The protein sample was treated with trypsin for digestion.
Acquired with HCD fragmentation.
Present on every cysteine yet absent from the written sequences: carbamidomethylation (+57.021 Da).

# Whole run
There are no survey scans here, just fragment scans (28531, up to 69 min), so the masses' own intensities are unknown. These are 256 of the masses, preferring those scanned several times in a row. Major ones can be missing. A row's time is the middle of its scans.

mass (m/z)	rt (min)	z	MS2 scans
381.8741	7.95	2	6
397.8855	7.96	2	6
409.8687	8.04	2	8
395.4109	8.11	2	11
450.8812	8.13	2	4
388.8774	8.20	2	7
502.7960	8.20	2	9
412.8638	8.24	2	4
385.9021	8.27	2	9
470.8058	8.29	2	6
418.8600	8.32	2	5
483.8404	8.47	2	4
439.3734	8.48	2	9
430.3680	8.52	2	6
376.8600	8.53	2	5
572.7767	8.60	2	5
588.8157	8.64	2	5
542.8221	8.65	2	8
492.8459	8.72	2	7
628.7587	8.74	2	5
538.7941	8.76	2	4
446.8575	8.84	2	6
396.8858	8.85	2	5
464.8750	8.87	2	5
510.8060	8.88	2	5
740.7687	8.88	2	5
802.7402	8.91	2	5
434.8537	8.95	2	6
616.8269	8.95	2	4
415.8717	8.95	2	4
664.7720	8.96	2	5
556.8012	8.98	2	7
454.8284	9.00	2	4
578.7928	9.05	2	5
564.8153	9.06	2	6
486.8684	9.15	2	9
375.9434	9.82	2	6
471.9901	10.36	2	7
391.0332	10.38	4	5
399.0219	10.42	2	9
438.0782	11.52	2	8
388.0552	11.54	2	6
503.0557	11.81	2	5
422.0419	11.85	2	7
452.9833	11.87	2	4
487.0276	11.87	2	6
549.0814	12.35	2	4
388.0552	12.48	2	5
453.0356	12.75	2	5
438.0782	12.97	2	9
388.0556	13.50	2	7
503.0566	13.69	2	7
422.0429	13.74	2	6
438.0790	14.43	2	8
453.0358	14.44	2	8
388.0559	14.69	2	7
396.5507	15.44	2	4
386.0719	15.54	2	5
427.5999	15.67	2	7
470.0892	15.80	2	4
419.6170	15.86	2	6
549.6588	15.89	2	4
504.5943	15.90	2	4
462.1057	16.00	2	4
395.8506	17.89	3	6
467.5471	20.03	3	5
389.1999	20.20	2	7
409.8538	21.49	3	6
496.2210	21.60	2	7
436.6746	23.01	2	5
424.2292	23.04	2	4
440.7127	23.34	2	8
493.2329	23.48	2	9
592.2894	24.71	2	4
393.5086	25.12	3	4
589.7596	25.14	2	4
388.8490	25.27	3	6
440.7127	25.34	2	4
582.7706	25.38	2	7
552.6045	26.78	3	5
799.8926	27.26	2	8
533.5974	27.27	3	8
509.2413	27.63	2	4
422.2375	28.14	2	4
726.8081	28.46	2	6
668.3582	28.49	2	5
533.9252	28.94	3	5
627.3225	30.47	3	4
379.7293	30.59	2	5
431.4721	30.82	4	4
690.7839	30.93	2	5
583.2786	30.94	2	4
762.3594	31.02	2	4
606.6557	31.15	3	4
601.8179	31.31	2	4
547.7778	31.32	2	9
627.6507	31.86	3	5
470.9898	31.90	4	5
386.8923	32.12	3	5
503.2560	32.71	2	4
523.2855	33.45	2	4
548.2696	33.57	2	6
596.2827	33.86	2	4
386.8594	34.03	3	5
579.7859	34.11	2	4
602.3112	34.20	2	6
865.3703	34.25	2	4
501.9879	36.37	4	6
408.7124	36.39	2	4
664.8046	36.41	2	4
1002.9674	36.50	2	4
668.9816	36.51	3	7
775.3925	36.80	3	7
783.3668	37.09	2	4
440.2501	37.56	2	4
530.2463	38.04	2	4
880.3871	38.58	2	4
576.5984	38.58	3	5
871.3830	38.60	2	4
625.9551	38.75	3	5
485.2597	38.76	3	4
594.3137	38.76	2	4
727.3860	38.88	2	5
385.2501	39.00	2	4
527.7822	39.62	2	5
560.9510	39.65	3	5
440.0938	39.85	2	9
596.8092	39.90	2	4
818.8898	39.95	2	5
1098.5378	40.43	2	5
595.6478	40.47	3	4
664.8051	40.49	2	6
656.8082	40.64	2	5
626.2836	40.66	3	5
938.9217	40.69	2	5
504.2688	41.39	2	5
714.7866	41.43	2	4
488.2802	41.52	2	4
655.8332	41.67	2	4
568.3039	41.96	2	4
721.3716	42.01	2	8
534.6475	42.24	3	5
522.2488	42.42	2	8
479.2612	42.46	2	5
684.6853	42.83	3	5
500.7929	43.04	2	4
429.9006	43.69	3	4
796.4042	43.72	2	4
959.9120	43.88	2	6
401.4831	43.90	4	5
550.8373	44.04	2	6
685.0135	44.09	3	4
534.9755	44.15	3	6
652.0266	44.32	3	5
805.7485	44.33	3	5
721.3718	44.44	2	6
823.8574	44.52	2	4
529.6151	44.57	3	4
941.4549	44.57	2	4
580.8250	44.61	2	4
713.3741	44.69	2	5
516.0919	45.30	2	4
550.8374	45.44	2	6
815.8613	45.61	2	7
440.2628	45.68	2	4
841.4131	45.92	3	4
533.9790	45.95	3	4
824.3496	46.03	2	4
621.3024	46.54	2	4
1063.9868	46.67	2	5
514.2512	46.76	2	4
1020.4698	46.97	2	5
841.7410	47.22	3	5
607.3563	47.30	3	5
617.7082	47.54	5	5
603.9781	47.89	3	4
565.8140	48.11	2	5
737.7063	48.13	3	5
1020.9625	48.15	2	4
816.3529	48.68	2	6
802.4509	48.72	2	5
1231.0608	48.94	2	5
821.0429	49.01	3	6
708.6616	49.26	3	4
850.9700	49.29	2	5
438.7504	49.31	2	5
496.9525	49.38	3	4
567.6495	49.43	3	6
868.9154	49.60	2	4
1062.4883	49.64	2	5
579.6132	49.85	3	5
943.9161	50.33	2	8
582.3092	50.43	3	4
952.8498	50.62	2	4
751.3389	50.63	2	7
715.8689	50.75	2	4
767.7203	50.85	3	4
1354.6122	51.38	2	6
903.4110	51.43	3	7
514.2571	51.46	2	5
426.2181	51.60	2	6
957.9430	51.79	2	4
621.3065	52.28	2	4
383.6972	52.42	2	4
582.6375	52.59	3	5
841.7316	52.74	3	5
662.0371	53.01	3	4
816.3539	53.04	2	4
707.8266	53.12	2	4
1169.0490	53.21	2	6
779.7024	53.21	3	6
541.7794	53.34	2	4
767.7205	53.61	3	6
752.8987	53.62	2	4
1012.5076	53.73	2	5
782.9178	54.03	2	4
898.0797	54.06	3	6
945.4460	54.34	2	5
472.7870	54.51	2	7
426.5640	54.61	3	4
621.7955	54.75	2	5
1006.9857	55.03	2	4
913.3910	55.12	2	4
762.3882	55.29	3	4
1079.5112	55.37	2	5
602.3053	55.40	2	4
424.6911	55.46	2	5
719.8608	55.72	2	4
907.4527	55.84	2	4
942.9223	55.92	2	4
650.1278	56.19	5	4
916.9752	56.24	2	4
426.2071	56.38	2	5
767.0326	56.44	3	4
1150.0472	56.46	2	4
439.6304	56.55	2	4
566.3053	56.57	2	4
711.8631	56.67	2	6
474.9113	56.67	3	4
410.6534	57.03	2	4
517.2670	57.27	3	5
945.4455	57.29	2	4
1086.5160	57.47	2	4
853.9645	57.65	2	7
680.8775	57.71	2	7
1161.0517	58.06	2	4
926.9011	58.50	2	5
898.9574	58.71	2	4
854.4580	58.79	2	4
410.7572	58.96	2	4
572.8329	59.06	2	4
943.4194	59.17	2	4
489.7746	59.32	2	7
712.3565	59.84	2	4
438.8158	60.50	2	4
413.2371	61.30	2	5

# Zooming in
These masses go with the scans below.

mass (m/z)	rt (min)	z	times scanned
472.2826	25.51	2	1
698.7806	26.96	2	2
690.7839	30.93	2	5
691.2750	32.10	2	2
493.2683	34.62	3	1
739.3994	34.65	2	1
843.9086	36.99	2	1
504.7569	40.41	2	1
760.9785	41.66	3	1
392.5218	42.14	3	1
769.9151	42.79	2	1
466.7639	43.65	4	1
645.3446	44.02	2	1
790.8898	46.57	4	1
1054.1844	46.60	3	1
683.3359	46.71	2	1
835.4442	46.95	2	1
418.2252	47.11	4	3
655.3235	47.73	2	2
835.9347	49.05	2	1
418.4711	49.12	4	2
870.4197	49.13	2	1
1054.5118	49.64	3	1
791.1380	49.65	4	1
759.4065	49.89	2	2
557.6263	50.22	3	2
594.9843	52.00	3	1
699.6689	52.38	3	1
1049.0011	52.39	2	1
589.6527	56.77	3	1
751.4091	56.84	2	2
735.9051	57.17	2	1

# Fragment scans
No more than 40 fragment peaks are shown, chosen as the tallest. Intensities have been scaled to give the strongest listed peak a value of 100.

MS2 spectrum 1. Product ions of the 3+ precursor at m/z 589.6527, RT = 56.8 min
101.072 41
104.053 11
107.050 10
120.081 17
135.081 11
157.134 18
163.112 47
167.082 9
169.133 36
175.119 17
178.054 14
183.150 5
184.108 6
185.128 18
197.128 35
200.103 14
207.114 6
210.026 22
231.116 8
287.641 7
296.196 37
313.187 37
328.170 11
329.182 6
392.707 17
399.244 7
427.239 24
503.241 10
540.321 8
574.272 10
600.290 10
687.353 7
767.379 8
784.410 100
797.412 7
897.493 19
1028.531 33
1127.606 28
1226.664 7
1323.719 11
Candidates: {"IAQMPVVMIPIHFDR": "very high"}
Assignments: 175.119 [y1 +R] | 574.272 [y4 +HFD] | 287.641 [y4 2+] | 687.353 [y5 +I] | 784.410 [y6 +P] | 392.707 [y6 2+] | 897.493 [y7 +I] | 1028.531 [y8 +M] | 1127.606 [y9 +V] | 1226.664 [y10 +V] | 1323.719 [y11 +P] | 185.128 [b2 +IA] | 313.187 [b3 +Q] | 767.379 [y6-NH3] | 157.134 [a2] | 169.133 [PV-CO internal] | 197.128 [PV internal] | 200.103 [AQ internal] | 231.116 [VM internal] | 296.196 [PVV internal] | 328.170 [MPV internal] | 427.239 [MPVV internal] | 540.321 [PVVMI internal] | 101.072 [imm. Q] | 104.053 [imm. M] | 120.081 [imm. F]

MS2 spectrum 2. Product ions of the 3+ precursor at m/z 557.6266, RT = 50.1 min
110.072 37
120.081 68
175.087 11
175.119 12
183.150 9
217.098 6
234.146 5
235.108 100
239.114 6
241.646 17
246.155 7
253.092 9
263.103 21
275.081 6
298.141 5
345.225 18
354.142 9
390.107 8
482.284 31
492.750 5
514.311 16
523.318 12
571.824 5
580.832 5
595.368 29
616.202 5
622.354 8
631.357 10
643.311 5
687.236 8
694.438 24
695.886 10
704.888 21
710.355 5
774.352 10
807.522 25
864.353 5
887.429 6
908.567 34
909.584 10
Candidates: {"DFFTN[+0.9840]HTLVLHVAR": "very high"}
Assignments: 175.119 [y1 +R] | 246.155 [y2 +A] | 345.225 [y3 +V] | 482.284 [y4 +H] | 241.646 [y4 2+] | 595.368 [y5 +L] | 694.438 [y6 +V] | 807.522 [y7 +L] | 908.567 [y8 +T] | 523.318 [y9 2+ +H] | 580.832 [y10 2+ +N[+0.9840]] | 631.357 [y11 2+ +T] | 704.888 [y12 2+ +F] | 263.103 [b2 +DF] | 864.353 [b7] | 514.311 [y9-H2O 2+] | 571.824 [y10-H2O 2+] | 622.354 [y11-H2O 2+] | 695.886 [y12-H2O 2+] | 235.108 [a2] | 239.114 [HT internal] | 253.092 [N[+0.9840]H internal] | 354.142 [TN[+0.9840]H internal] | 110.072 [imm. H] | 120.081 [imm. F]

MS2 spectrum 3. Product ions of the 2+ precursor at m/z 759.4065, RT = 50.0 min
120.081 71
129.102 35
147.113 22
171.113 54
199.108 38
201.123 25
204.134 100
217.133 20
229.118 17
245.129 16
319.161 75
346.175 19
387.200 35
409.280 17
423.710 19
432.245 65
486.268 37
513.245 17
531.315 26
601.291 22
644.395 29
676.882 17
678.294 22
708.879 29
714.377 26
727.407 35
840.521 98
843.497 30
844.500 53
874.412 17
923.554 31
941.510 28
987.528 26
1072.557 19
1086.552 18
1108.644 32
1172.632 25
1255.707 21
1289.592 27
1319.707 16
Candidates: {"TPFGQM[+15.9949]PVLVIDGK": "very high"}
Assignments: 147.113 [y1 +K] | 204.134 [y2 +G] | 319.161 [y3 +D] | 432.245 [y4 +I] | 531.315 [y5 +V] | 644.395 [y6 +L] | 840.521 [y8 +PV] | 1172.632 [y11 +GQM[+15.9949]] | 1319.707 [y12 +F] | 708.879 [y13 2+ +P] | 199.108 [b2 +TP] | 346.175 [b3 +F] | 678.294 [b6 +GQM[+15.9949]] | 874.412 [b8 +PV] | 1086.552 [b10 +LV] | 129.102 [y1-H2O] | 923.554 [y9-CH4SO] | 1255.707 [y12-CH4SO] | 676.882 [y13-CH4SO 2+] | 513.245 [b5-H2O] | 171.113 [a2] | 727.407 [p-CH4SO 2+] | 201.123 [ID-CO internal] | 217.133 [PF-CO internal] | 229.118 [ID internal] | 245.129 [PF internal] | 409.280 [PVLV internal] | 120.081 [imm. F]

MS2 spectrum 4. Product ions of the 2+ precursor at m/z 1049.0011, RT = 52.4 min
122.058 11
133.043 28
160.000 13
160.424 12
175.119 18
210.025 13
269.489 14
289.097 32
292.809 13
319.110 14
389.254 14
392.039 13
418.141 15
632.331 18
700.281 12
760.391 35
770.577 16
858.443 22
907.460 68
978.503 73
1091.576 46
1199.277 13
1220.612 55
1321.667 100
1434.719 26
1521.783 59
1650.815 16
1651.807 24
Candidates: {"SACQESLTELAFQNETLR": "very high"}
Assignments: 175.119 [y1 +R] | 389.254 [y3 +TL] | 632.331 [y5 +NE] | 760.391 [y6 +Q] | 907.460 [y7 +F] | 978.503 [y8 +A] | 1091.576 [y9 +L] | 1220.612 [y10 +E] | 1321.667 [y11 +T] | 1521.783 [y13 +SL] | 1650.815 [y14 +E] | 319.110 [b3 +SAC] | 289.097 [CQ internal] | 133.043 [imm. C(cam)] | 1651.807 [y14 13C]

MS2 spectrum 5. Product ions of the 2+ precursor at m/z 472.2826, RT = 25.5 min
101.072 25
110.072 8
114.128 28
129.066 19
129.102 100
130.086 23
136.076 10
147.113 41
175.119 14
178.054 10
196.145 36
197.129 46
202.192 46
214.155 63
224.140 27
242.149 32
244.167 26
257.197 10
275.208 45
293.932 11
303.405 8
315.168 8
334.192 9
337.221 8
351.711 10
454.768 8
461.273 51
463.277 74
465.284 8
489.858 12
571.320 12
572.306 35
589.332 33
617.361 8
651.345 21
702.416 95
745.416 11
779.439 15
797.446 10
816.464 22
Candidates: {"QILQGEKK": "very high"}
Assignments: 147.113 [y1 +K] | 275.208 [y2 +K] | 461.273 [y4 +GE] | 589.332 [y5 +Q] | 702.416 [y6 +L] | 351.711 [y6 2+] | 242.149 [b2 +QI] | 797.446 [b7] | 129.102 [y1-H2O] | 130.086 [y1-NH3] | 257.197 [y2-H2O] | 571.320 [y5-H2O] | 572.306 [y5-NH3] | 224.140 [b2-H2O] | 337.221 [b3-H2O] | 465.284 [b4-H2O] | 651.345 [b6-H2O] | 779.439 [b7-H2O] | 101.072 [a1] | 214.155 [a2] | 463.277 [p-H2O 2+] | 315.168 [GEK internal]

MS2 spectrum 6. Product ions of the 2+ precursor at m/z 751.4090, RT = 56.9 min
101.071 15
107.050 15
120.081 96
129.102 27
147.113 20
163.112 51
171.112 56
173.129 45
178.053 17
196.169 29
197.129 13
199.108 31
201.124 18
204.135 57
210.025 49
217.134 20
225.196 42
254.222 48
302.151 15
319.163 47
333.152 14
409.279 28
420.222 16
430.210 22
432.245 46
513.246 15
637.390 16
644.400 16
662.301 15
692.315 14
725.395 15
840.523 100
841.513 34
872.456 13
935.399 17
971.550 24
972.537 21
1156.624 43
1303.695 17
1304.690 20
Compared with scan 3, this peptide measures about 16.00 Da lighter. The peaks in common include that scan's b2, y1, y2, y3, y4, y6 and y8. Shifted by that mass: that scan's b6 to 662.301, y11 to 1156.624, y12 to 1303.695.
Candidates: {"TPFGQMPVLVIDGK": "very high"}
Assignments: 147.113 [y1 +K] | 204.135 [y2 +G] | 319.163 [y3 +D] | 432.245 [y4 +I] | 644.400 [y6 +LV] | 840.523 [y8 +PV] | 971.550 [y9 +M] | 1156.624 [y11 +GQ] | 1303.695 [y12 +F] | 199.108 [b2 +TP] | 662.301 [b6] | 129.102 [y1-H2O] | 513.246 [b5-H2O] | 171.112 [a2] | 197.129 [PV internal] | 302.151 [PFG internal] | 409.279 [PVLV internal] | 430.210 [PFGQ internal] | 637.390 [PVLVID internal] | 101.071 [imm. Q] | 120.081 [imm. F] | 1304.690 [y12 13C]

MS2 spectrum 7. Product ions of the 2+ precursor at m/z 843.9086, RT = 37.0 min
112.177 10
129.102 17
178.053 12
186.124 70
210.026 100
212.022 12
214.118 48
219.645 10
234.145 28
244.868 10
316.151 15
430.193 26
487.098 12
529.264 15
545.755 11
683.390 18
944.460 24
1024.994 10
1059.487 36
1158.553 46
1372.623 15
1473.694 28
Candidates: {"NVTDVVDTCHAAGISK": "high"}
Assignments: 234.145 [y2 +SK] | 683.390 [y7] | 944.460 [y9 +TC] | 1059.487 [y10 +D] | 1158.553 [y11 +V] | 1473.694 [y14 +TDV] | 214.118 [b2 +NV] | 430.193 [b4 +TD] | 529.264 [b5 +V] | 129.102 [y1-H2O] | 186.124 [a2] | 316.151 [VTD internal]

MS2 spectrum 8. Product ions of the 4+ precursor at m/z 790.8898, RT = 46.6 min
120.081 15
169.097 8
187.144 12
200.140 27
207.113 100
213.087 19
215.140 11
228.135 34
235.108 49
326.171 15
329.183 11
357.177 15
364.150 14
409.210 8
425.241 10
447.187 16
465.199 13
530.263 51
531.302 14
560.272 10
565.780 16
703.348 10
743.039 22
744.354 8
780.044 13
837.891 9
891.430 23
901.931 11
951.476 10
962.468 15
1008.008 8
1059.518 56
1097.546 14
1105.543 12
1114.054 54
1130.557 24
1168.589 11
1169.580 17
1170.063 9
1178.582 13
Candidates: {"SFETLNIEPDIVKTEQADAPATSGDNNRK": "very high"}
Assignments: 531.302 [y4] | 703.348 [y6 +GD] | 891.430 [y8 +TS] | 962.468 [y9 +A] | 1059.518 [y10 +P] | 530.263 [y10 2+] | 1130.557 [y11 +A] | 565.780 [y11 2+] | 837.891 [y16 2+] | 901.931 [y17 2+ +K] | 951.476 [y18 2+ +V] | 1008.008 [y19 2+ +I] | 1114.054 [y21 2+ +PD] | 743.039 [y21 3+] | 1178.582 [y22 2+ +E] | 235.108 [b2 +SF] | 364.150 [b3 +E] | 465.199 [b4 +T] | 1105.543 [y21-NH3 2+] | 1169.580 [y22-H2O 2+] | 1170.063 [y22-NH3 2+] | 447.187 [b4-H2O] | 560.272 [b5-H2O] | 207.113 [a2] | 169.097 [AP internal] | 187.144 [TL-CO internal] | 200.140 [LN-CO internal] | 213.087 [PD internal] | 215.140 [TL internal] | 228.135 [LN internal] | 326.171 [PDI internal] | 329.183 [TLN internal] | 357.177 [NIE internal] | 425.241 [PDIV internal] | 120.081 [imm. F]

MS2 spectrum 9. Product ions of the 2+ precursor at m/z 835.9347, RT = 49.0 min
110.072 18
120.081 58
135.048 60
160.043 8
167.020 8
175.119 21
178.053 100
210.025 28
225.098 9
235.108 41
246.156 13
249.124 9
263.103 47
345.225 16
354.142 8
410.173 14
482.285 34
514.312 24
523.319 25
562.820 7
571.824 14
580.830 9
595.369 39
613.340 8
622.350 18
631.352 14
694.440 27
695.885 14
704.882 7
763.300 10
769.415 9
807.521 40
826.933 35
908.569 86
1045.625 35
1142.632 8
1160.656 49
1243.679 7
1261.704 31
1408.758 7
Same neutral mass as scan 2, in a different charge state. Recurring here: scan 2's y4, y5, y6, y7, y8, y9 2+, y10 2+ and y11 2+.
Candidates: {"DFFTN[+0.9840]HTLVLHVAR": "very high"}
Assignments: 175.119 [y1 +R] | 246.156 [y2 +A] | 345.225 [y3 +V] | 482.285 [y4 +H] | 595.369 [y5 +L] | 694.440 [y6 +V] | 807.521 [y7 +L] | 908.569 [y8 +T] | 1045.625 [y9 +H] | 523.319 [y9 2+] | 1160.656 [y10 +N[+0.9840]] | 580.830 [y10 2+] | 1261.704 [y11 +T] | 631.352 [y11 2+] | 263.103 [b2 +DF] | 410.173 [b3 +F] | 763.300 [b6 +TN[+0.9840]H] | 514.312 [y9-H2O 2+] | 571.824 [y10-H2O 2+] | 622.350 [y11-H2O 2+] | 695.885 [y12-H2O 2+] | 769.415 [y13-H2O 2+] | 235.108 [a2] | 826.933 [p-H2O 2+] | 249.124 [FT internal] | 354.142 [TN[+0.9840]H internal] | 110.072 [imm. H] | 120.081 [imm. F]

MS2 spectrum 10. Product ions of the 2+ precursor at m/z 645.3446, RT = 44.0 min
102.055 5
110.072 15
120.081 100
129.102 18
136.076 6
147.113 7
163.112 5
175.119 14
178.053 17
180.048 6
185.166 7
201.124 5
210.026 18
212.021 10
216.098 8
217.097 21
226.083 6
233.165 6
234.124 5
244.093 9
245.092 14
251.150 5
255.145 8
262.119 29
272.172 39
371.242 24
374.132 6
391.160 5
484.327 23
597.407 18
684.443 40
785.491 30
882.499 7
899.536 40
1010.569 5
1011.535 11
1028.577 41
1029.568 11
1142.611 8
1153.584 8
Candidates: {"FNENTSLIVPR": "very high"}
Assignments: 175.119 [y1 +R] | 272.172 [y2 +P] | 371.242 [y3 +V] | 484.327 [y4 +I] | 597.407 [y5 +L] | 684.443 [y6 +S] | 785.491 [y7 +T] | 899.536 [y8 +N] | 1028.577 [y9 +E] | 1142.611 [y10 +N] | 262.119 [b2 +FN] | 391.160 [b3 +E] | 255.145 [y2-NH3] | 882.499 [y8-NH3] | 1010.569 [y9-H2O] | 1011.535 [y9-NH3] | 245.092 [b2-NH3] | 374.132 [b3-NH3] | 234.124 [a2] | 201.124 [SL internal] | 216.098 [NT internal] | 226.083 [NE-H2O internal] | 244.093 [NE internal] | 102.055 [imm. E] | 120.081 [imm. F]

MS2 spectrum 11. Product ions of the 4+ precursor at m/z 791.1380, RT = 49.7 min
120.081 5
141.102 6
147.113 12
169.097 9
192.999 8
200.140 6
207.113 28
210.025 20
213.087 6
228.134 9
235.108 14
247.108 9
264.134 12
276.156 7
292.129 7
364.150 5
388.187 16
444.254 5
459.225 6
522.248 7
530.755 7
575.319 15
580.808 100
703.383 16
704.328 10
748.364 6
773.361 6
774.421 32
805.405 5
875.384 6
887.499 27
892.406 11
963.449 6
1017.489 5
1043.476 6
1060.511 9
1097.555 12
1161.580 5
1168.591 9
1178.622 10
Against scan 8, the neutral mass is about 0.99 Da heavier. The peaks in common include that scan's b2 and b3. Shifted by that mass, divided by the ion's charge: scan 8's y6 to 704.328, y8 to 892.406, y9 to 963.449, y10 to 1060.511, y10 2+ to 530.755.
Candidates: {"SFETLNIEPDIVKTEQADAPATSGDNNR[+0.9840]K": "moderate", "SFETLNIEPDIVKTEQADAPATSGDNN[+0.9840]RK": "very low", "SFETLNIEPDIVKTEQADAPATSGDN[+0.9840]NRK": "very low"}
Localization is not certain.
Assignments (first sequence): 147.113 [y1 +K] | 704.328 [y6] | 892.406 [y8 +TS] | 963.449 [y9 +A] | 1060.511 [y10 +P] | 530.755 [y10 2+] | 235.108 [b2 +SF] | 364.150 [b3 +E] | 805.405 [b7] | 773.361 [y7-H2O] | 875.384 [y8-NH3] | 1043.476 [y10-NH3] | 522.248 [y10-NH3 2+] | 207.113 [a2] | 120.081 [imm. F]

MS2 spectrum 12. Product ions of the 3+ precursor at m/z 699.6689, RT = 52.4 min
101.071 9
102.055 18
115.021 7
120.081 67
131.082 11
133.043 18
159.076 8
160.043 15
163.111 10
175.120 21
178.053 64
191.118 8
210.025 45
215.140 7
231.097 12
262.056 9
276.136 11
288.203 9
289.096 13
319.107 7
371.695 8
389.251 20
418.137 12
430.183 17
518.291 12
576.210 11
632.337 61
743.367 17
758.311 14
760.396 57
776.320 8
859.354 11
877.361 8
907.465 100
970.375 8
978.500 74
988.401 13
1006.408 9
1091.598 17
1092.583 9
The same neutral mass as scan 4, at another charge and at about the same time. Shared peaks include scan 4's b3, y1, y3, y5, y6, y7 and y8.
Candidates: {"SACQESLTELAFQNETLR": "very high"}
Assignments: 175.120 [y1 +R] | 288.203 [y2 +L] | 389.251 [y3 +T] | 518.291 [y4 +E] | 632.337 [y5 +N] | 760.396 [y6 +Q] | 907.465 [y7 +F] | 978.500 [y8 +A] | 159.076 [b2 +SA] | 319.107 [b3 +C] | 576.210 [b5 +QE] | 776.320 [b7 +SL] | 1006.408 [b9 +TE] | 743.367 [y6-NH3] | 371.695 [y6-H2O 2+] | 758.311 [b7-H2O] | 859.354 [b8-H2O] | 988.401 [b9-H2O] | 131.082 [a2] | 215.140 [LT internal] | 231.097 [TE internal] | 276.136 [FQ internal] | 289.096 [CQ internal] | 418.137 [CQE internal] | 101.071 [imm. Q] | 102.055 [imm. E] | 120.081 [imm. F] | 133.043 [imm. C(cam)]

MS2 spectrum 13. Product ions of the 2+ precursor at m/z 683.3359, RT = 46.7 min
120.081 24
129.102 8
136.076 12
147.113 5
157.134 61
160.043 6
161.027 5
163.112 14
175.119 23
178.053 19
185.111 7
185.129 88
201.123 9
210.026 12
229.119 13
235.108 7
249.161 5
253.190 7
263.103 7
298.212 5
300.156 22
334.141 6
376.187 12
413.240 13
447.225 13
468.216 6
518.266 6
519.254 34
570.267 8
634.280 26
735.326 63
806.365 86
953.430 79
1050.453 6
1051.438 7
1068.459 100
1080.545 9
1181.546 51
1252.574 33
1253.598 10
Candidates: {"IALDFATDQSER": "very high"}
Assignments: 175.119 [y1 +R] | 519.254 [y4 +QSE] | 634.280 [y5 +D] | 735.326 [y6 +T] | 806.365 [y7 +A] | 953.430 [y8 +F] | 1068.459 [y9 +D] | 1181.546 [y10 +L] | 1252.574 [y11 +A] | 185.129 [b2 +IA] | 298.212 [b3 +L] | 413.240 [b4 +D] | 468.216 [y8-H2O 2+] | 1050.453 [y9-H2O] | 1051.438 [y9-NH3] | 157.134 [a2] | 201.123 [LD-CO internal] | 229.119 [LD internal] | 235.108 [DF-CO internal] | 263.103 [DF internal] | 300.156 [ALD internal] | 334.141 [DFA internal] | 376.187 [LDF internal] | 447.225 [ALDF internal] | 120.081 [imm. F]

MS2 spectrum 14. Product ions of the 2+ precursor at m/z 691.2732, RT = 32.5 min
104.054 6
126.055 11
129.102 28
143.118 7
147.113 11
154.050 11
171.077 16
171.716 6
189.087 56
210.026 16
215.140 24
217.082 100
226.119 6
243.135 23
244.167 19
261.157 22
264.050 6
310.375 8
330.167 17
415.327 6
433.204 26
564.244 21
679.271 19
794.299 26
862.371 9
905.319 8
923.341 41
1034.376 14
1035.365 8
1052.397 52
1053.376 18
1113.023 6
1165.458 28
Candidates: {"SELEEN[+0.9840]DMGDNK": "very high"}
Assignments: 147.113 [y1 +K] | 261.157 [y2 +N] | 433.204 [y4 +GD] | 564.244 [y5 +M] | 679.271 [y6 +D] | 794.299 [y7 +N[+0.9840]] | 923.341 [y8 +E] | 1165.458 [y10 +LE] | 217.082 [b2 +SE] | 330.167 [b3 +L] | 129.102 [y1-H2O] | 1034.376 [y9-H2O] | 1035.365 [y9-NH3] | 189.087 [a2] | 215.140 [EL-CO internal] | 243.135 [EL internal] | 104.054 [imm. M]

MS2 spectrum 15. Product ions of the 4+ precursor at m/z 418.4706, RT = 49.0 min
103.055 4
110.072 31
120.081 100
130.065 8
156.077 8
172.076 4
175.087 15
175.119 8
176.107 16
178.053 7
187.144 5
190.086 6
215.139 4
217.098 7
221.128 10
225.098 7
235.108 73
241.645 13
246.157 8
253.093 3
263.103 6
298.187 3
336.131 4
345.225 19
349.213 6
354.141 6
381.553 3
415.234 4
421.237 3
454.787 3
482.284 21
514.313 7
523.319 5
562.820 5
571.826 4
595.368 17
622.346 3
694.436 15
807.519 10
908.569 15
The same neutral mass as scan 9, at another charge and at about the same time. The peaks in common include scan 9's y2, y3, y4, y5, y6, y7, y8 and y9 2+.
Candidates: {"DFFTN[+0.9840]HTLVLHVAR": "high"}
Assignments: 175.119 [y1 +R] | 246.157 [y2 +A] | 345.225 [y3 +V] | 482.284 [y4 +H] | 241.645 [y4 2+] | 595.368 [y5 +L] | 298.187 [y5 2+] | 694.436 [y6 +V] | 807.519 [y7 +L] | 908.569 [y8 +T] | 454.787 [y8 2+] | 523.319 [y9 2+ +H] | 349.213 [y9 3+] | 421.237 [y11 3+ +TN[+0.9840]] | 263.103 [b2 +DF] | 514.313 [y9-H2O 2+] | 571.826 [y10-H2O 2+] | 622.346 [y11-H2O 2+] | 235.108 [a2] | 187.144 [TL-CO internal] | 215.139 [TL internal] | 225.098 [N[+0.9840]H-CO internal] | 253.093 [N[+0.9840]H internal] | 336.131 [TN[+0.9840]H-H2O internal] | 354.141 [TN[+0.9840]H internal] | 110.072 [imm. H] | 120.081 [imm. F]

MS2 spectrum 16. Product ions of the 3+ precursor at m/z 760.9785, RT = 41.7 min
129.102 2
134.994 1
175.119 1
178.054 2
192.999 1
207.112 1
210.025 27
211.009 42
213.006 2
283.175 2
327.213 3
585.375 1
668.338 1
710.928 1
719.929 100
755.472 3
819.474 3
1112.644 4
Candidates: unassigned

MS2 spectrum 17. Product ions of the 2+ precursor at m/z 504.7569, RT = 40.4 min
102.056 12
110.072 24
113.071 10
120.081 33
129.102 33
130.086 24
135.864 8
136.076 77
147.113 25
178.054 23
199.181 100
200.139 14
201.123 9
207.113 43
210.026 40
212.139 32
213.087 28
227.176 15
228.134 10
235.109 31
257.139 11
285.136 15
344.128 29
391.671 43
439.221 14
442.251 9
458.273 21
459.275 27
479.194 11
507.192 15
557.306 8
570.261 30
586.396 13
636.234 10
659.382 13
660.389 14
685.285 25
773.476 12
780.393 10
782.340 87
Candidates: {"IIPDMYEK": "very high"}
Assignments: 147.113 [y1 +K] | 439.221 [y3 +YE] | 570.261 [y4 +M] | 685.285 [y5 +D] | 782.340 [y6 +P] | 391.671 [y6 2+] | 227.176 [b2 +II] | 129.102 [y1-H2O] | 130.086 [y1-NH3] | 199.181 [a2] | 213.087 [PD internal] | 344.128 [PDM internal] | 507.192 [PDMY internal] | 636.234 [PDMYE internal] | 102.056 [imm. E] | 136.076 [imm. Y]

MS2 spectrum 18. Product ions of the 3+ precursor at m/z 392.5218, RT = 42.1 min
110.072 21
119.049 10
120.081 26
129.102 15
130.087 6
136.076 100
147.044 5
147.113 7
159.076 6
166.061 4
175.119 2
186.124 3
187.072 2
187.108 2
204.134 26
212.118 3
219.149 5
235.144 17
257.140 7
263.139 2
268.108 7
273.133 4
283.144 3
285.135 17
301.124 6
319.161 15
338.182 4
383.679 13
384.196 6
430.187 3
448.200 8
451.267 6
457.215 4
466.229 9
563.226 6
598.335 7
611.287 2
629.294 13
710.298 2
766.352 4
Candidates: {"YVFHYFN[+0.9840]GK": "very high"}
Assignments: 147.113 [y1 +K] | 204.134 [y2 +G] | 319.161 [y3 +N[+0.9840]] | 466.229 [y4 +F] | 629.294 [y5 +Y] | 766.352 [y6 +H] | 383.679 [y6 2+] | 457.215 [y7 2+ +F] | 263.139 [b2 +YV] | 129.102 [y1-H2O] | 130.087 [y1-NH3] | 186.124 [y2-H2O] | 187.108 [y2-NH3] | 235.144 [a2] | 257.140 [FH-CO internal] | 285.135 [FH internal] | 448.200 [FHY internal] | 563.226 [HYFN[+0.9840] internal] | 110.072 [imm. H] | 120.081 [imm. F] | 136.076 [imm. Y]

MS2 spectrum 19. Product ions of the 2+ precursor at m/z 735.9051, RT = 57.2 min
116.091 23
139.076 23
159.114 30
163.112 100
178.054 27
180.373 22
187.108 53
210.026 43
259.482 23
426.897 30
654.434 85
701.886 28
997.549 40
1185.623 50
Candidates: {"SVVGMDIDPVLIGR": "high"}
Assignments: 654.434 [y6] | 997.549 [y9 +DID] | 1185.623 [y11 +GM] | 187.108 [b2 +SV] | 159.114 [a2]

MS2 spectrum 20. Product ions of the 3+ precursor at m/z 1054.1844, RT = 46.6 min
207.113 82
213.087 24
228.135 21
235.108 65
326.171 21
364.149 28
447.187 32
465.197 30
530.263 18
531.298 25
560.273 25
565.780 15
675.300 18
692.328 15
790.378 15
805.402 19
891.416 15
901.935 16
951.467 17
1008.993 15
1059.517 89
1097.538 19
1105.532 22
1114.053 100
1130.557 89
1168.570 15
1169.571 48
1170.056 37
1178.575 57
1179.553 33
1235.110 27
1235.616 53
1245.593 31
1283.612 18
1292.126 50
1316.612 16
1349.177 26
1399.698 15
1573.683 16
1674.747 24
The same neutral mass as scan 8, in a different charge state and at about the same time. The peaks in common include that scan's y10, y10 2+, y11, y11 2+, y17 2+, y18 2+, y21 2+ and y22 2+.
Candidates: {"SFETLNIEPDIVKTEQADAPATSGDNNRK": "very high"}
Assignments: 531.298 [y4] | 790.378 [y7 +SGD] | 891.416 [y8 +T] | 1059.517 [y10 +PA] | 530.263 [y10 2+] | 1130.557 [y11 +A] | 565.780 [y11 2+] | 1245.593 [y12 +D] | 1316.612 [y13 +A] | 1674.747 [y16 +TEQ] | 901.935 [y17 2+ +K] | 951.467 [y18 2+ +V] | 1114.053 [y21 2+ +PDI] | 1178.575 [y22 2+ +E] | 1235.110 [y23 2+ +I] | 1292.126 [y24 2+ +N] | 235.108 [b2 +SF] | 364.149 [b3 +E] | 465.197 [b4 +T] | 692.328 [b6 +LN] | 805.402 [b7 +I] | 1105.532 [y21-NH3 2+] | 1169.571 [y22-H2O 2+] | 1170.056 [y22-NH3 2+] | 1283.612 [y24-NH3 2+] | 447.187 [b4-H2O] | 560.273 [b5-H2O] | 675.300 [b6-NH3] | 207.113 [a2] | 213.087 [PD internal] | 228.135 [LN internal] | 326.171 [PDI internal] | 1235.616 [y23 2+ 13C]

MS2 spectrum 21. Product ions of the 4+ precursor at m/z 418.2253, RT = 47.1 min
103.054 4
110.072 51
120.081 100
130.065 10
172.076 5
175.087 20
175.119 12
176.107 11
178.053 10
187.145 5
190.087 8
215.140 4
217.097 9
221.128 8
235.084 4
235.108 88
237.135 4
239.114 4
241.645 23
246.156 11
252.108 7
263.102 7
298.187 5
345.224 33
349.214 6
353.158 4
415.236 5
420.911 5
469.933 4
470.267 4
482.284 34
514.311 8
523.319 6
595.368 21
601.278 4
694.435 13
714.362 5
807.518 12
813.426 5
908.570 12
Against scan 15, this peptide measures about 0.98 Da lighter. The peaks in common include scan 15's y4 2+, y5, y5 2+, y6, y7, y8, y9 2+ and y9 3+. Shifted by that mass, divided by the ion's charge: scan 15's y11 3+ to 420.911.
Candidates: {"DFFTNHTLVLHVAR": "very high"}
Assignments: 175.119 [y1 +R] | 246.156 [y2 +A] | 345.224 [y3 +V] | 482.284 [y4 +H] | 241.645 [y4 2+] | 595.368 [y5 +L] | 298.187 [y5 2+] | 694.435 [y6 +V] | 807.518 [y7 +L] | 908.570 [y8 +T] | 523.319 [y9 2+ +H] | 349.214 [y9 3+] | 420.911 [y11 3+ +TN] | 469.933 [y12 3+ +F] | 263.102 [b2 +DF] | 514.311 [y9-H2O 2+] | 235.108 [a2] | 187.145 [TL-CO internal] | 215.140 [TL internal] | 237.135 [HV internal] | 239.114 [HT internal] | 252.108 [NH internal] | 353.158 [TNH internal] | 110.072 [imm. H] | 120.081 [imm. F] | 470.267 [y12 3+ 13C]

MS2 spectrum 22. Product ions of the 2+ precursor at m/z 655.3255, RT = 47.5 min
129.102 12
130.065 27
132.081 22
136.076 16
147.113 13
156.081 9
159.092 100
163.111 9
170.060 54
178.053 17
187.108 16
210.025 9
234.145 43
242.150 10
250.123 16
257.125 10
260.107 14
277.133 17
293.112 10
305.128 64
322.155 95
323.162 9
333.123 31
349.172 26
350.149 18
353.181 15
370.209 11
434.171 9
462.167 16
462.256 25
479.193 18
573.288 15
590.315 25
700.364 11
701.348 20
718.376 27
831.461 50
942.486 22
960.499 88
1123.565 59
Candidates: {"WYELQQLDSK": "very high"}
Assignments: 147.113 [y1 +K] | 234.145 [y2 +S] | 349.172 [y3 +D] | 462.256 [y4 +L] | 590.315 [y5 +Q] | 718.376 [y6 +Q] | 831.461 [y7 +L] | 960.499 [y8 +E] | 1123.565 [y9 +Y] | 350.149 [b2 +WY] | 479.193 [b3 +E] | 129.102 [y1-H2O] | 573.288 [y5-NH3] | 700.364 [y6-H2O] | 701.348 [y6-NH3] | 942.486 [y8-H2O] | 322.155 [a2] | 242.150 [LQ internal] | 257.125 [QQ internal] | 293.112 [YE internal] | 370.209 [LQQ internal] | 136.076 [imm. Y] | 159.092 [imm. W]

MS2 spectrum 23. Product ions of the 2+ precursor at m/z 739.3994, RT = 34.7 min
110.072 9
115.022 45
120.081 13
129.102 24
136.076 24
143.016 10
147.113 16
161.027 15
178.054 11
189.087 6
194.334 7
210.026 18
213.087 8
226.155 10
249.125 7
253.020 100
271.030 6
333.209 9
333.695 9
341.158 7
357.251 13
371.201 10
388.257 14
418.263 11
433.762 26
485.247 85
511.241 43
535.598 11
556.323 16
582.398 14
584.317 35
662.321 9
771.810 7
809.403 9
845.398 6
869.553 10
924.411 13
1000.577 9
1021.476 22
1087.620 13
Candidates: {"TSTTSMTSVPKPLK": "high"}
Assignments: 147.113 [y1 +K] | 357.251 [y3 +PL] | 582.398 [y5 +PK] | 869.553 [y8 +TSV] | 1000.577 [y9 +M] | 1087.620 [y10 +S] | 189.087 [b2 +TS] | 129.102 [y1-H2O]

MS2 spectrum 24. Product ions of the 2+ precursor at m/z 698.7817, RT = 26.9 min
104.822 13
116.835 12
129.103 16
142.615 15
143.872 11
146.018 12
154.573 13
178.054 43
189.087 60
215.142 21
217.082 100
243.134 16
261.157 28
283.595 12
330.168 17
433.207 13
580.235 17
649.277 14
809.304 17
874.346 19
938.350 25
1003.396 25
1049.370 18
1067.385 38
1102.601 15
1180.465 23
Relative to scan 14, this peptide measures about 15.02 Da heavier. Recurring here: that scan's b2, b3, y2 and y4. Moved by the same mass: scan 14's y7 to 809.304, y8 to 938.350, y10 to 1180.465.
Candidates: {"SELEENDM[+15.9949]GDNK": "very high"}
Assignments: 261.157 [y2 +NK] | 433.207 [y4 +GD] | 580.235 [y5 +M[+15.9949]] | 809.304 [y7 +ND] | 938.350 [y8 +E] | 1067.385 [y9 +E] | 1180.465 [y10 +L] | 217.082 [b2 +SE] | 330.168 [b3 +L] | 129.103 [y1-H2O] | 874.346 [y8-CH4SO] | 1003.396 [y9-CH4SO] | 1049.370 [y9-H2O] | 189.087 [a2] | 243.134 [EL internal]

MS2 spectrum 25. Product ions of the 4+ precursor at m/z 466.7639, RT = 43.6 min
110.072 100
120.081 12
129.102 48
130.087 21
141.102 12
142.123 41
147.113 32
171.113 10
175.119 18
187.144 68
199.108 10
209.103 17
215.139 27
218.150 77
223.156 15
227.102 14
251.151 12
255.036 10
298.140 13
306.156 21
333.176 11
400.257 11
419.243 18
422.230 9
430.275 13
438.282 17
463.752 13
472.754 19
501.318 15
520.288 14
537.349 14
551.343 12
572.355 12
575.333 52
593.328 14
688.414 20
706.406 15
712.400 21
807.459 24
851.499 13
Candidates: {"ITPAHITSVHTLFLDAK": "very high"}
Assignments: 147.113 [y1 +K] | 218.150 [y2 +A] | 333.176 [y3 +D] | 593.328 [y5 +FL] | 706.406 [y6 +L] | 807.459 [y7 +T] | 215.139 [b2 +IT] | 520.288 [b5 +PAH] | 129.102 [y1-H2O] | 130.087 [y1-NH3] | 463.752 [y8-H2O 2+] | 187.144 [a2] | 171.113 [TP-CO internal] | 199.108 [TP internal] | 209.103 [AH internal] | 223.156 [HI-CO internal] | 251.151 [HI internal] | 306.156 [PAH internal] | 419.243 [PAHI internal] | 110.072 [imm. H] | 120.081 [imm. F]

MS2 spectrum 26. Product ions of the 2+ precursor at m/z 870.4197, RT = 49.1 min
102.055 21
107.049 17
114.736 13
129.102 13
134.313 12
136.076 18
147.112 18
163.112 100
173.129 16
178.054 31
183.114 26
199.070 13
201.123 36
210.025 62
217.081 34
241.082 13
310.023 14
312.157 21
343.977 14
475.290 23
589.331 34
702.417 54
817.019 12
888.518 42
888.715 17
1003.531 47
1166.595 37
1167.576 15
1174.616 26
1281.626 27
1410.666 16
Candidates: {"LSEEDYDSVLNTNLK": "very high"}
Assignments: 147.112 [y1 +K] | 475.290 [y4 +TNL] | 589.331 [y5 +N] | 702.417 [y6 +L] | 888.518 [y8 +SV] | 1003.531 [y9 +D] | 1166.595 [y10 +Y] | 1281.626 [y11 +D] | 1410.666 [y12 +E] | 201.123 [b2 +LS] | 129.102 [y1-H2O] | 183.114 [b2-H2O] | 312.157 [b3-H2O] | 173.129 [a2] | 199.070 [SE-H2O internal] | 217.081 [SE internal] | 102.055 [imm. E] | 136.076 [imm. Y]

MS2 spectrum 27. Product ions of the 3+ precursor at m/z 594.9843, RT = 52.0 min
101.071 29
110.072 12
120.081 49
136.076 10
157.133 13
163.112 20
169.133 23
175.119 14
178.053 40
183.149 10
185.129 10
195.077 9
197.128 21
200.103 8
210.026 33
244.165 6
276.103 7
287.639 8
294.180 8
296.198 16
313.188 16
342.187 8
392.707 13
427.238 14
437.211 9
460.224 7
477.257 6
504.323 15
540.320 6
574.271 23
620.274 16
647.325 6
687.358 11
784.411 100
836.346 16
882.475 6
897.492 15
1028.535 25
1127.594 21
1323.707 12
Against scan 1, the neutral mass is about 15.99 Da heavier. Shared peaks include scan 1's y4 2+, y5, y6, y6 2+, y7, y8, y9 and y11.
Candidates: {"IAQM[+15.9949]PVVMIPIHFDR": "very high"}
Assignments: 175.119 [y1 +R] | 437.211 [y3 +FD] | 574.271 [y4 +H] | 287.639 [y4 2+] | 687.358 [y5 +I] | 784.411 [y6 +P] | 392.707 [y6 2+] | 897.492 [y7 +I] | 1028.535 [y8 +M] | 1127.594 [y9 +V] | 1323.707 [y11 +PV] | 185.129 [b2 +IA] | 313.188 [b3 +Q] | 460.224 [b4 +M[+15.9949]] | 157.133 [a2] | 169.133 [PV-CO internal] | 197.128 [PV internal] | 200.103 [AQ internal] | 276.103 [QM[+15.9949] internal] | 296.198 [PVV internal] | 427.238 [PVVM internal] | 540.320 [PVVMI internal] | 101.071 [imm. Q] | 110.072 [imm. H] | 120.081 [imm. F]

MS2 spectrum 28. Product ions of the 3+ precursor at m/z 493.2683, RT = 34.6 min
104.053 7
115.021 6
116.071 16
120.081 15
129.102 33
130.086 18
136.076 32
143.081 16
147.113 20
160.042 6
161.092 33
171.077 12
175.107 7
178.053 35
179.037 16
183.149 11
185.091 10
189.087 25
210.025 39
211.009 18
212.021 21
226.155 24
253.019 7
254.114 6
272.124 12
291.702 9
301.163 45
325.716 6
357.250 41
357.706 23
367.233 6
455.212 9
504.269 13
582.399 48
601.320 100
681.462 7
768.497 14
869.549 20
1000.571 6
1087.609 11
The same neutral mass as scan 23, in a different charge state and at about the same time. Shared peaks include that scan's b2, y1, y3, y5, y8, y9 and y10.
Candidates: {"TSTTSMTSVPKPLK": "very high"}
Assignments: 147.113 [y1 +K] | 357.250 [y3 +PL] | 582.399 [y5 +PK] | 291.702 [y5 2+] | 681.462 [y6 +V] | 768.497 [y7 +S] | 869.549 [y8 +T] | 1000.571 [y9 +M] | 1087.609 [y10 +S] | 189.087 [b2 +TS] | 129.102 [y1-H2O] | 130.086 [y1-NH3] | 171.077 [b2-H2O] | 272.124 [b3-H2O] | 161.092 [a2] | 104.053 [imm. M]

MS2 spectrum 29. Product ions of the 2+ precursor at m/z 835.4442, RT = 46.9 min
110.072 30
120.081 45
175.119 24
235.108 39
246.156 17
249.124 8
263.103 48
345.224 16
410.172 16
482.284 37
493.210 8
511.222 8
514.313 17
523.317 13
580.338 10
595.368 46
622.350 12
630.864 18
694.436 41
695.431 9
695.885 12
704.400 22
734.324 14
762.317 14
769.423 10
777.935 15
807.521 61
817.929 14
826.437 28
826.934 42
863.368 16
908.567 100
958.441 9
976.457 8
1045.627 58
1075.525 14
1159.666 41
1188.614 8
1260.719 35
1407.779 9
The same neutral mass as scan 21, at another charge and at about the same time. The peaks in common include that scan's y2, y3, y4, y5, y6, y7, y8 and y9 2+.
Candidates: {"DFFTNHTLVLHVAR": "very high"}
Assignments: 175.119 [y1 +R] | 246.156 [y2 +A] | 345.224 [y3 +V] | 482.284 [y4 +H] | 595.368 [y5 +L] | 694.436 [y6 +V] | 807.521 [y7 +L] | 908.567 [y8 +T] | 1045.627 [y9 +H] | 523.317 [y9 2+] | 1159.666 [y10 +N] | 580.338 [y10 2+] | 1260.719 [y11 +T] | 630.864 [y11 2+] | 1407.779 [y12 +F] | 704.400 [y12 2+] | 777.935 [y13 2+ +F] | 263.103 [b2 +DF] | 410.172 [b3 +F] | 511.222 [b4 +T] | 762.317 [b6 +NH] | 863.368 [b7 +T] | 976.457 [b8 +L] | 1075.525 [b9 +V] | 1188.614 [b10 +L] | 514.313 [y9-H2O 2+] | 622.350 [y11-NH3 2+] | 695.885 [y12-NH3 2+] | 769.423 [y13-NH3 2+] | 493.210 [b4-H2O] | 958.441 [b8-H2O] | 235.108 [a2] | 734.324 [a6] | 826.437 [p-H2O 2+] | 826.934 [p-NH3 2+] | 249.124 [FT internal] | 110.072 [imm. H] | 120.081 [imm. F]

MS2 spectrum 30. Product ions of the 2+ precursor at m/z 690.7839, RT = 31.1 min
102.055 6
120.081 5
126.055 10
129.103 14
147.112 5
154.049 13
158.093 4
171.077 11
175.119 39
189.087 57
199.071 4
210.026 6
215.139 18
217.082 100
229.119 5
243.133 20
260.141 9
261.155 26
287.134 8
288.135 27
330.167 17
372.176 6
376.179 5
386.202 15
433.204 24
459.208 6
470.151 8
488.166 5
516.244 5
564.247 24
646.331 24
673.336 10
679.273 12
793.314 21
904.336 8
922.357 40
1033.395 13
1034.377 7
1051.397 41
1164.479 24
Relative to scan 14, the neutral mass is about 0.98 Da lighter. Shared peaks include scan 14's b2, b3, y1, y2, y4, y5 and y6. Shifted by that mass: that scan's y7 to 793.314, y8 to 922.357, y10 to 1164.479.
Candidates: {"SELEENDMGDNK": "very high"}
Assignments: 147.112 [y1 +K] | 261.155 [y2 +N] | 376.179 [y3 +D] | 433.204 [y4 +G] | 564.247 [y5 +M] | 679.273 [y6 +D] | 793.314 [y7 +N] | 922.357 [y8 +E] | 1051.397 [y9 +E] | 1164.479 [y10 +L] | 217.082 [b2 +SE] | 330.167 [b3 +L] | 459.208 [b4 +E] | 129.103 [y1-H2O] | 1033.395 [y9-H2O] | 1034.377 [y9-NH3] | 199.071 [b2-H2O] | 189.087 [a2] | 215.139 [EL-CO internal] | 243.133 [EL internal] | 372.176 [ELE internal] | 488.166 [EEND internal] | 102.055 [imm. E]

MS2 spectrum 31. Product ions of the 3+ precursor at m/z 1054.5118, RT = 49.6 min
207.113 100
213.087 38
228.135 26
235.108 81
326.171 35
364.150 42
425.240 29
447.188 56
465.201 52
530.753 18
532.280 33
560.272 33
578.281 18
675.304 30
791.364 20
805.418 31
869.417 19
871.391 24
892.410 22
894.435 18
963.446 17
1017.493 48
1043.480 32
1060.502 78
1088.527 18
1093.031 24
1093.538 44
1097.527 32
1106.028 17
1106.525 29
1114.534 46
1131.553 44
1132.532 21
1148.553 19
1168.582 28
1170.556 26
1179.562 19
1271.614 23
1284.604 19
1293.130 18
Candidates: {"SFETLNIEPDIVKTEQADAPATSGDNNR[+0.9840]K": "very low", "SFETLNIEPDIVKTEQADAPATSGDNN[+0.9840]RK": "very low"}
Localization is not certain.
Assignments (first sequence): 532.280 [y4] | 791.364 [y7 +SGD] | 892.410 [y8 +T] | 963.446 [y9 +A] | 1060.502 [y10 +P] | 530.753 [y10 2+] | 1131.553 [y11 +A] | 1114.534 [y21 2+] | 235.108 [b2 +SF] | 364.150 [b3 +E] | 465.201 [b4 +T] | 578.281 [b5 +L] | 805.418 [b7 +NI] | 1043.480 [y10-NH3] | 1106.028 [y21-NH3 2+] | 1170.556 [y22-NH3 2+] | 447.188 [b4-H2O] | 560.272 [b5-H2O] | 675.304 [b6-NH3] | 207.113 [a2] | 213.087 [PD internal] | 228.135 [LN internal] | 326.171 [PDI internal] | 425.240 [PDIV internal] | 1106.525 [y21-NH3 2+ 13C]

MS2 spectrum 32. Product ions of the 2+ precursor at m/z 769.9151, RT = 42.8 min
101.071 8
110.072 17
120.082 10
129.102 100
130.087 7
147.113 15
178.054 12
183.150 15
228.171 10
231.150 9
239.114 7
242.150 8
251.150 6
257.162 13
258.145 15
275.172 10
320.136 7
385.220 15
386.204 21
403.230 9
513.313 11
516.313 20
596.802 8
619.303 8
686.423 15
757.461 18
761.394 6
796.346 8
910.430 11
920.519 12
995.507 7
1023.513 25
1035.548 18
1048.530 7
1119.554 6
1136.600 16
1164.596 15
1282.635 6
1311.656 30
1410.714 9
Candidates: {"KVFEDYAGIIQQK": "very high"}
Assignments: 147.113 [y1 +K] | 275.172 [y2 +Q] | 403.230 [y3 +Q] | 516.313 [y4 +I] | 686.423 [y6 +GI] | 757.461 [y7 +A] | 920.519 [y8 +Y] | 1035.548 [y9 +D] | 1164.596 [y10 +E] | 1311.656 [y11 +F] | 1410.714 [y12 +V] | 228.171 [b2 +KV] | 619.303 [b5 +FED] | 910.430 [b8 +YAG] | 1023.513 [b9 +I] | 1136.600 [b10 +I] | 129.102 [y1-H2O] | 130.087 [y1-NH3] | 257.162 [y2-H2O] | 258.145 [y2-NH3] | 385.220 [y3-H2O] | 386.204 [y3-NH3] | 761.394 [p-NH3 2+] | 242.150 [IQ internal] | 101.071 [imm. Q] | 120.082 [imm. F]

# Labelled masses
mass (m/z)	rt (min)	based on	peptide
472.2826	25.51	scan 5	QILQGEKK
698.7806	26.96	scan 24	SELEENDM[+15.9949]GDNK
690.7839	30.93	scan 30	SELEENDMGDNK
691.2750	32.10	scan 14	SELEEN[+0.9840]DMGDNK
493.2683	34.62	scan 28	TSTTSMTSVPKPLK
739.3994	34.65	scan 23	TSTTSMTSVPKPLK
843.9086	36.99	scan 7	NVTDVVDTCHAAGISK
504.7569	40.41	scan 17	IIPDMYEK
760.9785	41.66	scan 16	no label
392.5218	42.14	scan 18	YVFHYFN[+0.9840]GK
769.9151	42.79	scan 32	KVFEDYAGIIQQK
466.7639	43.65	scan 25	ITPAHITSVHTLFLDAK
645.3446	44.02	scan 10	FNENTSLIVPR
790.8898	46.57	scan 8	SFETLNIEPDIVKTEQADAPATSGDNNRK
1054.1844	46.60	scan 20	SFETLNIEPDIVKTEQADAPATSGDNNRK
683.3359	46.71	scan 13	IALDFATDQSER
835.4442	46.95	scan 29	DFFTNHTLVLHVAR
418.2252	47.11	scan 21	DFFTNHTLVLHVAR
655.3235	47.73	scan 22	WYELQQLDSK
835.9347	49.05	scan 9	DFFTN[+0.9840]HTLVLHVAR
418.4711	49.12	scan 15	DFFTN[+0.9840]HTLVLHVAR
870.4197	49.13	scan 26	LSEEDYDSVLNTNLK
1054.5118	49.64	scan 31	SFETLNIEPDIVKTEQADAPATSGDNNR[+0.9840]K (only a guess)
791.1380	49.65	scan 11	SFETLNIEPDIVKTEQADAPATSGDNNR[+0.9840]K (site uncertain)
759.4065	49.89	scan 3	TPFGQM[+15.9949]PVLVIDGK
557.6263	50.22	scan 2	DFFTN[+0.9840]HTLVLHVAR
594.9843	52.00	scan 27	IAQM[+15.9949]PVVMIPIHFDR
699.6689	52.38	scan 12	SACQESLTELAFQNETLR
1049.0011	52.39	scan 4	SACQESLTELAFQNETLR
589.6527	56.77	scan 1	IAQMPVVMIPIHFDR
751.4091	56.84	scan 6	TPFGQMPVLVIDGK
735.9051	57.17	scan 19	SVVGMDIDPVLIGR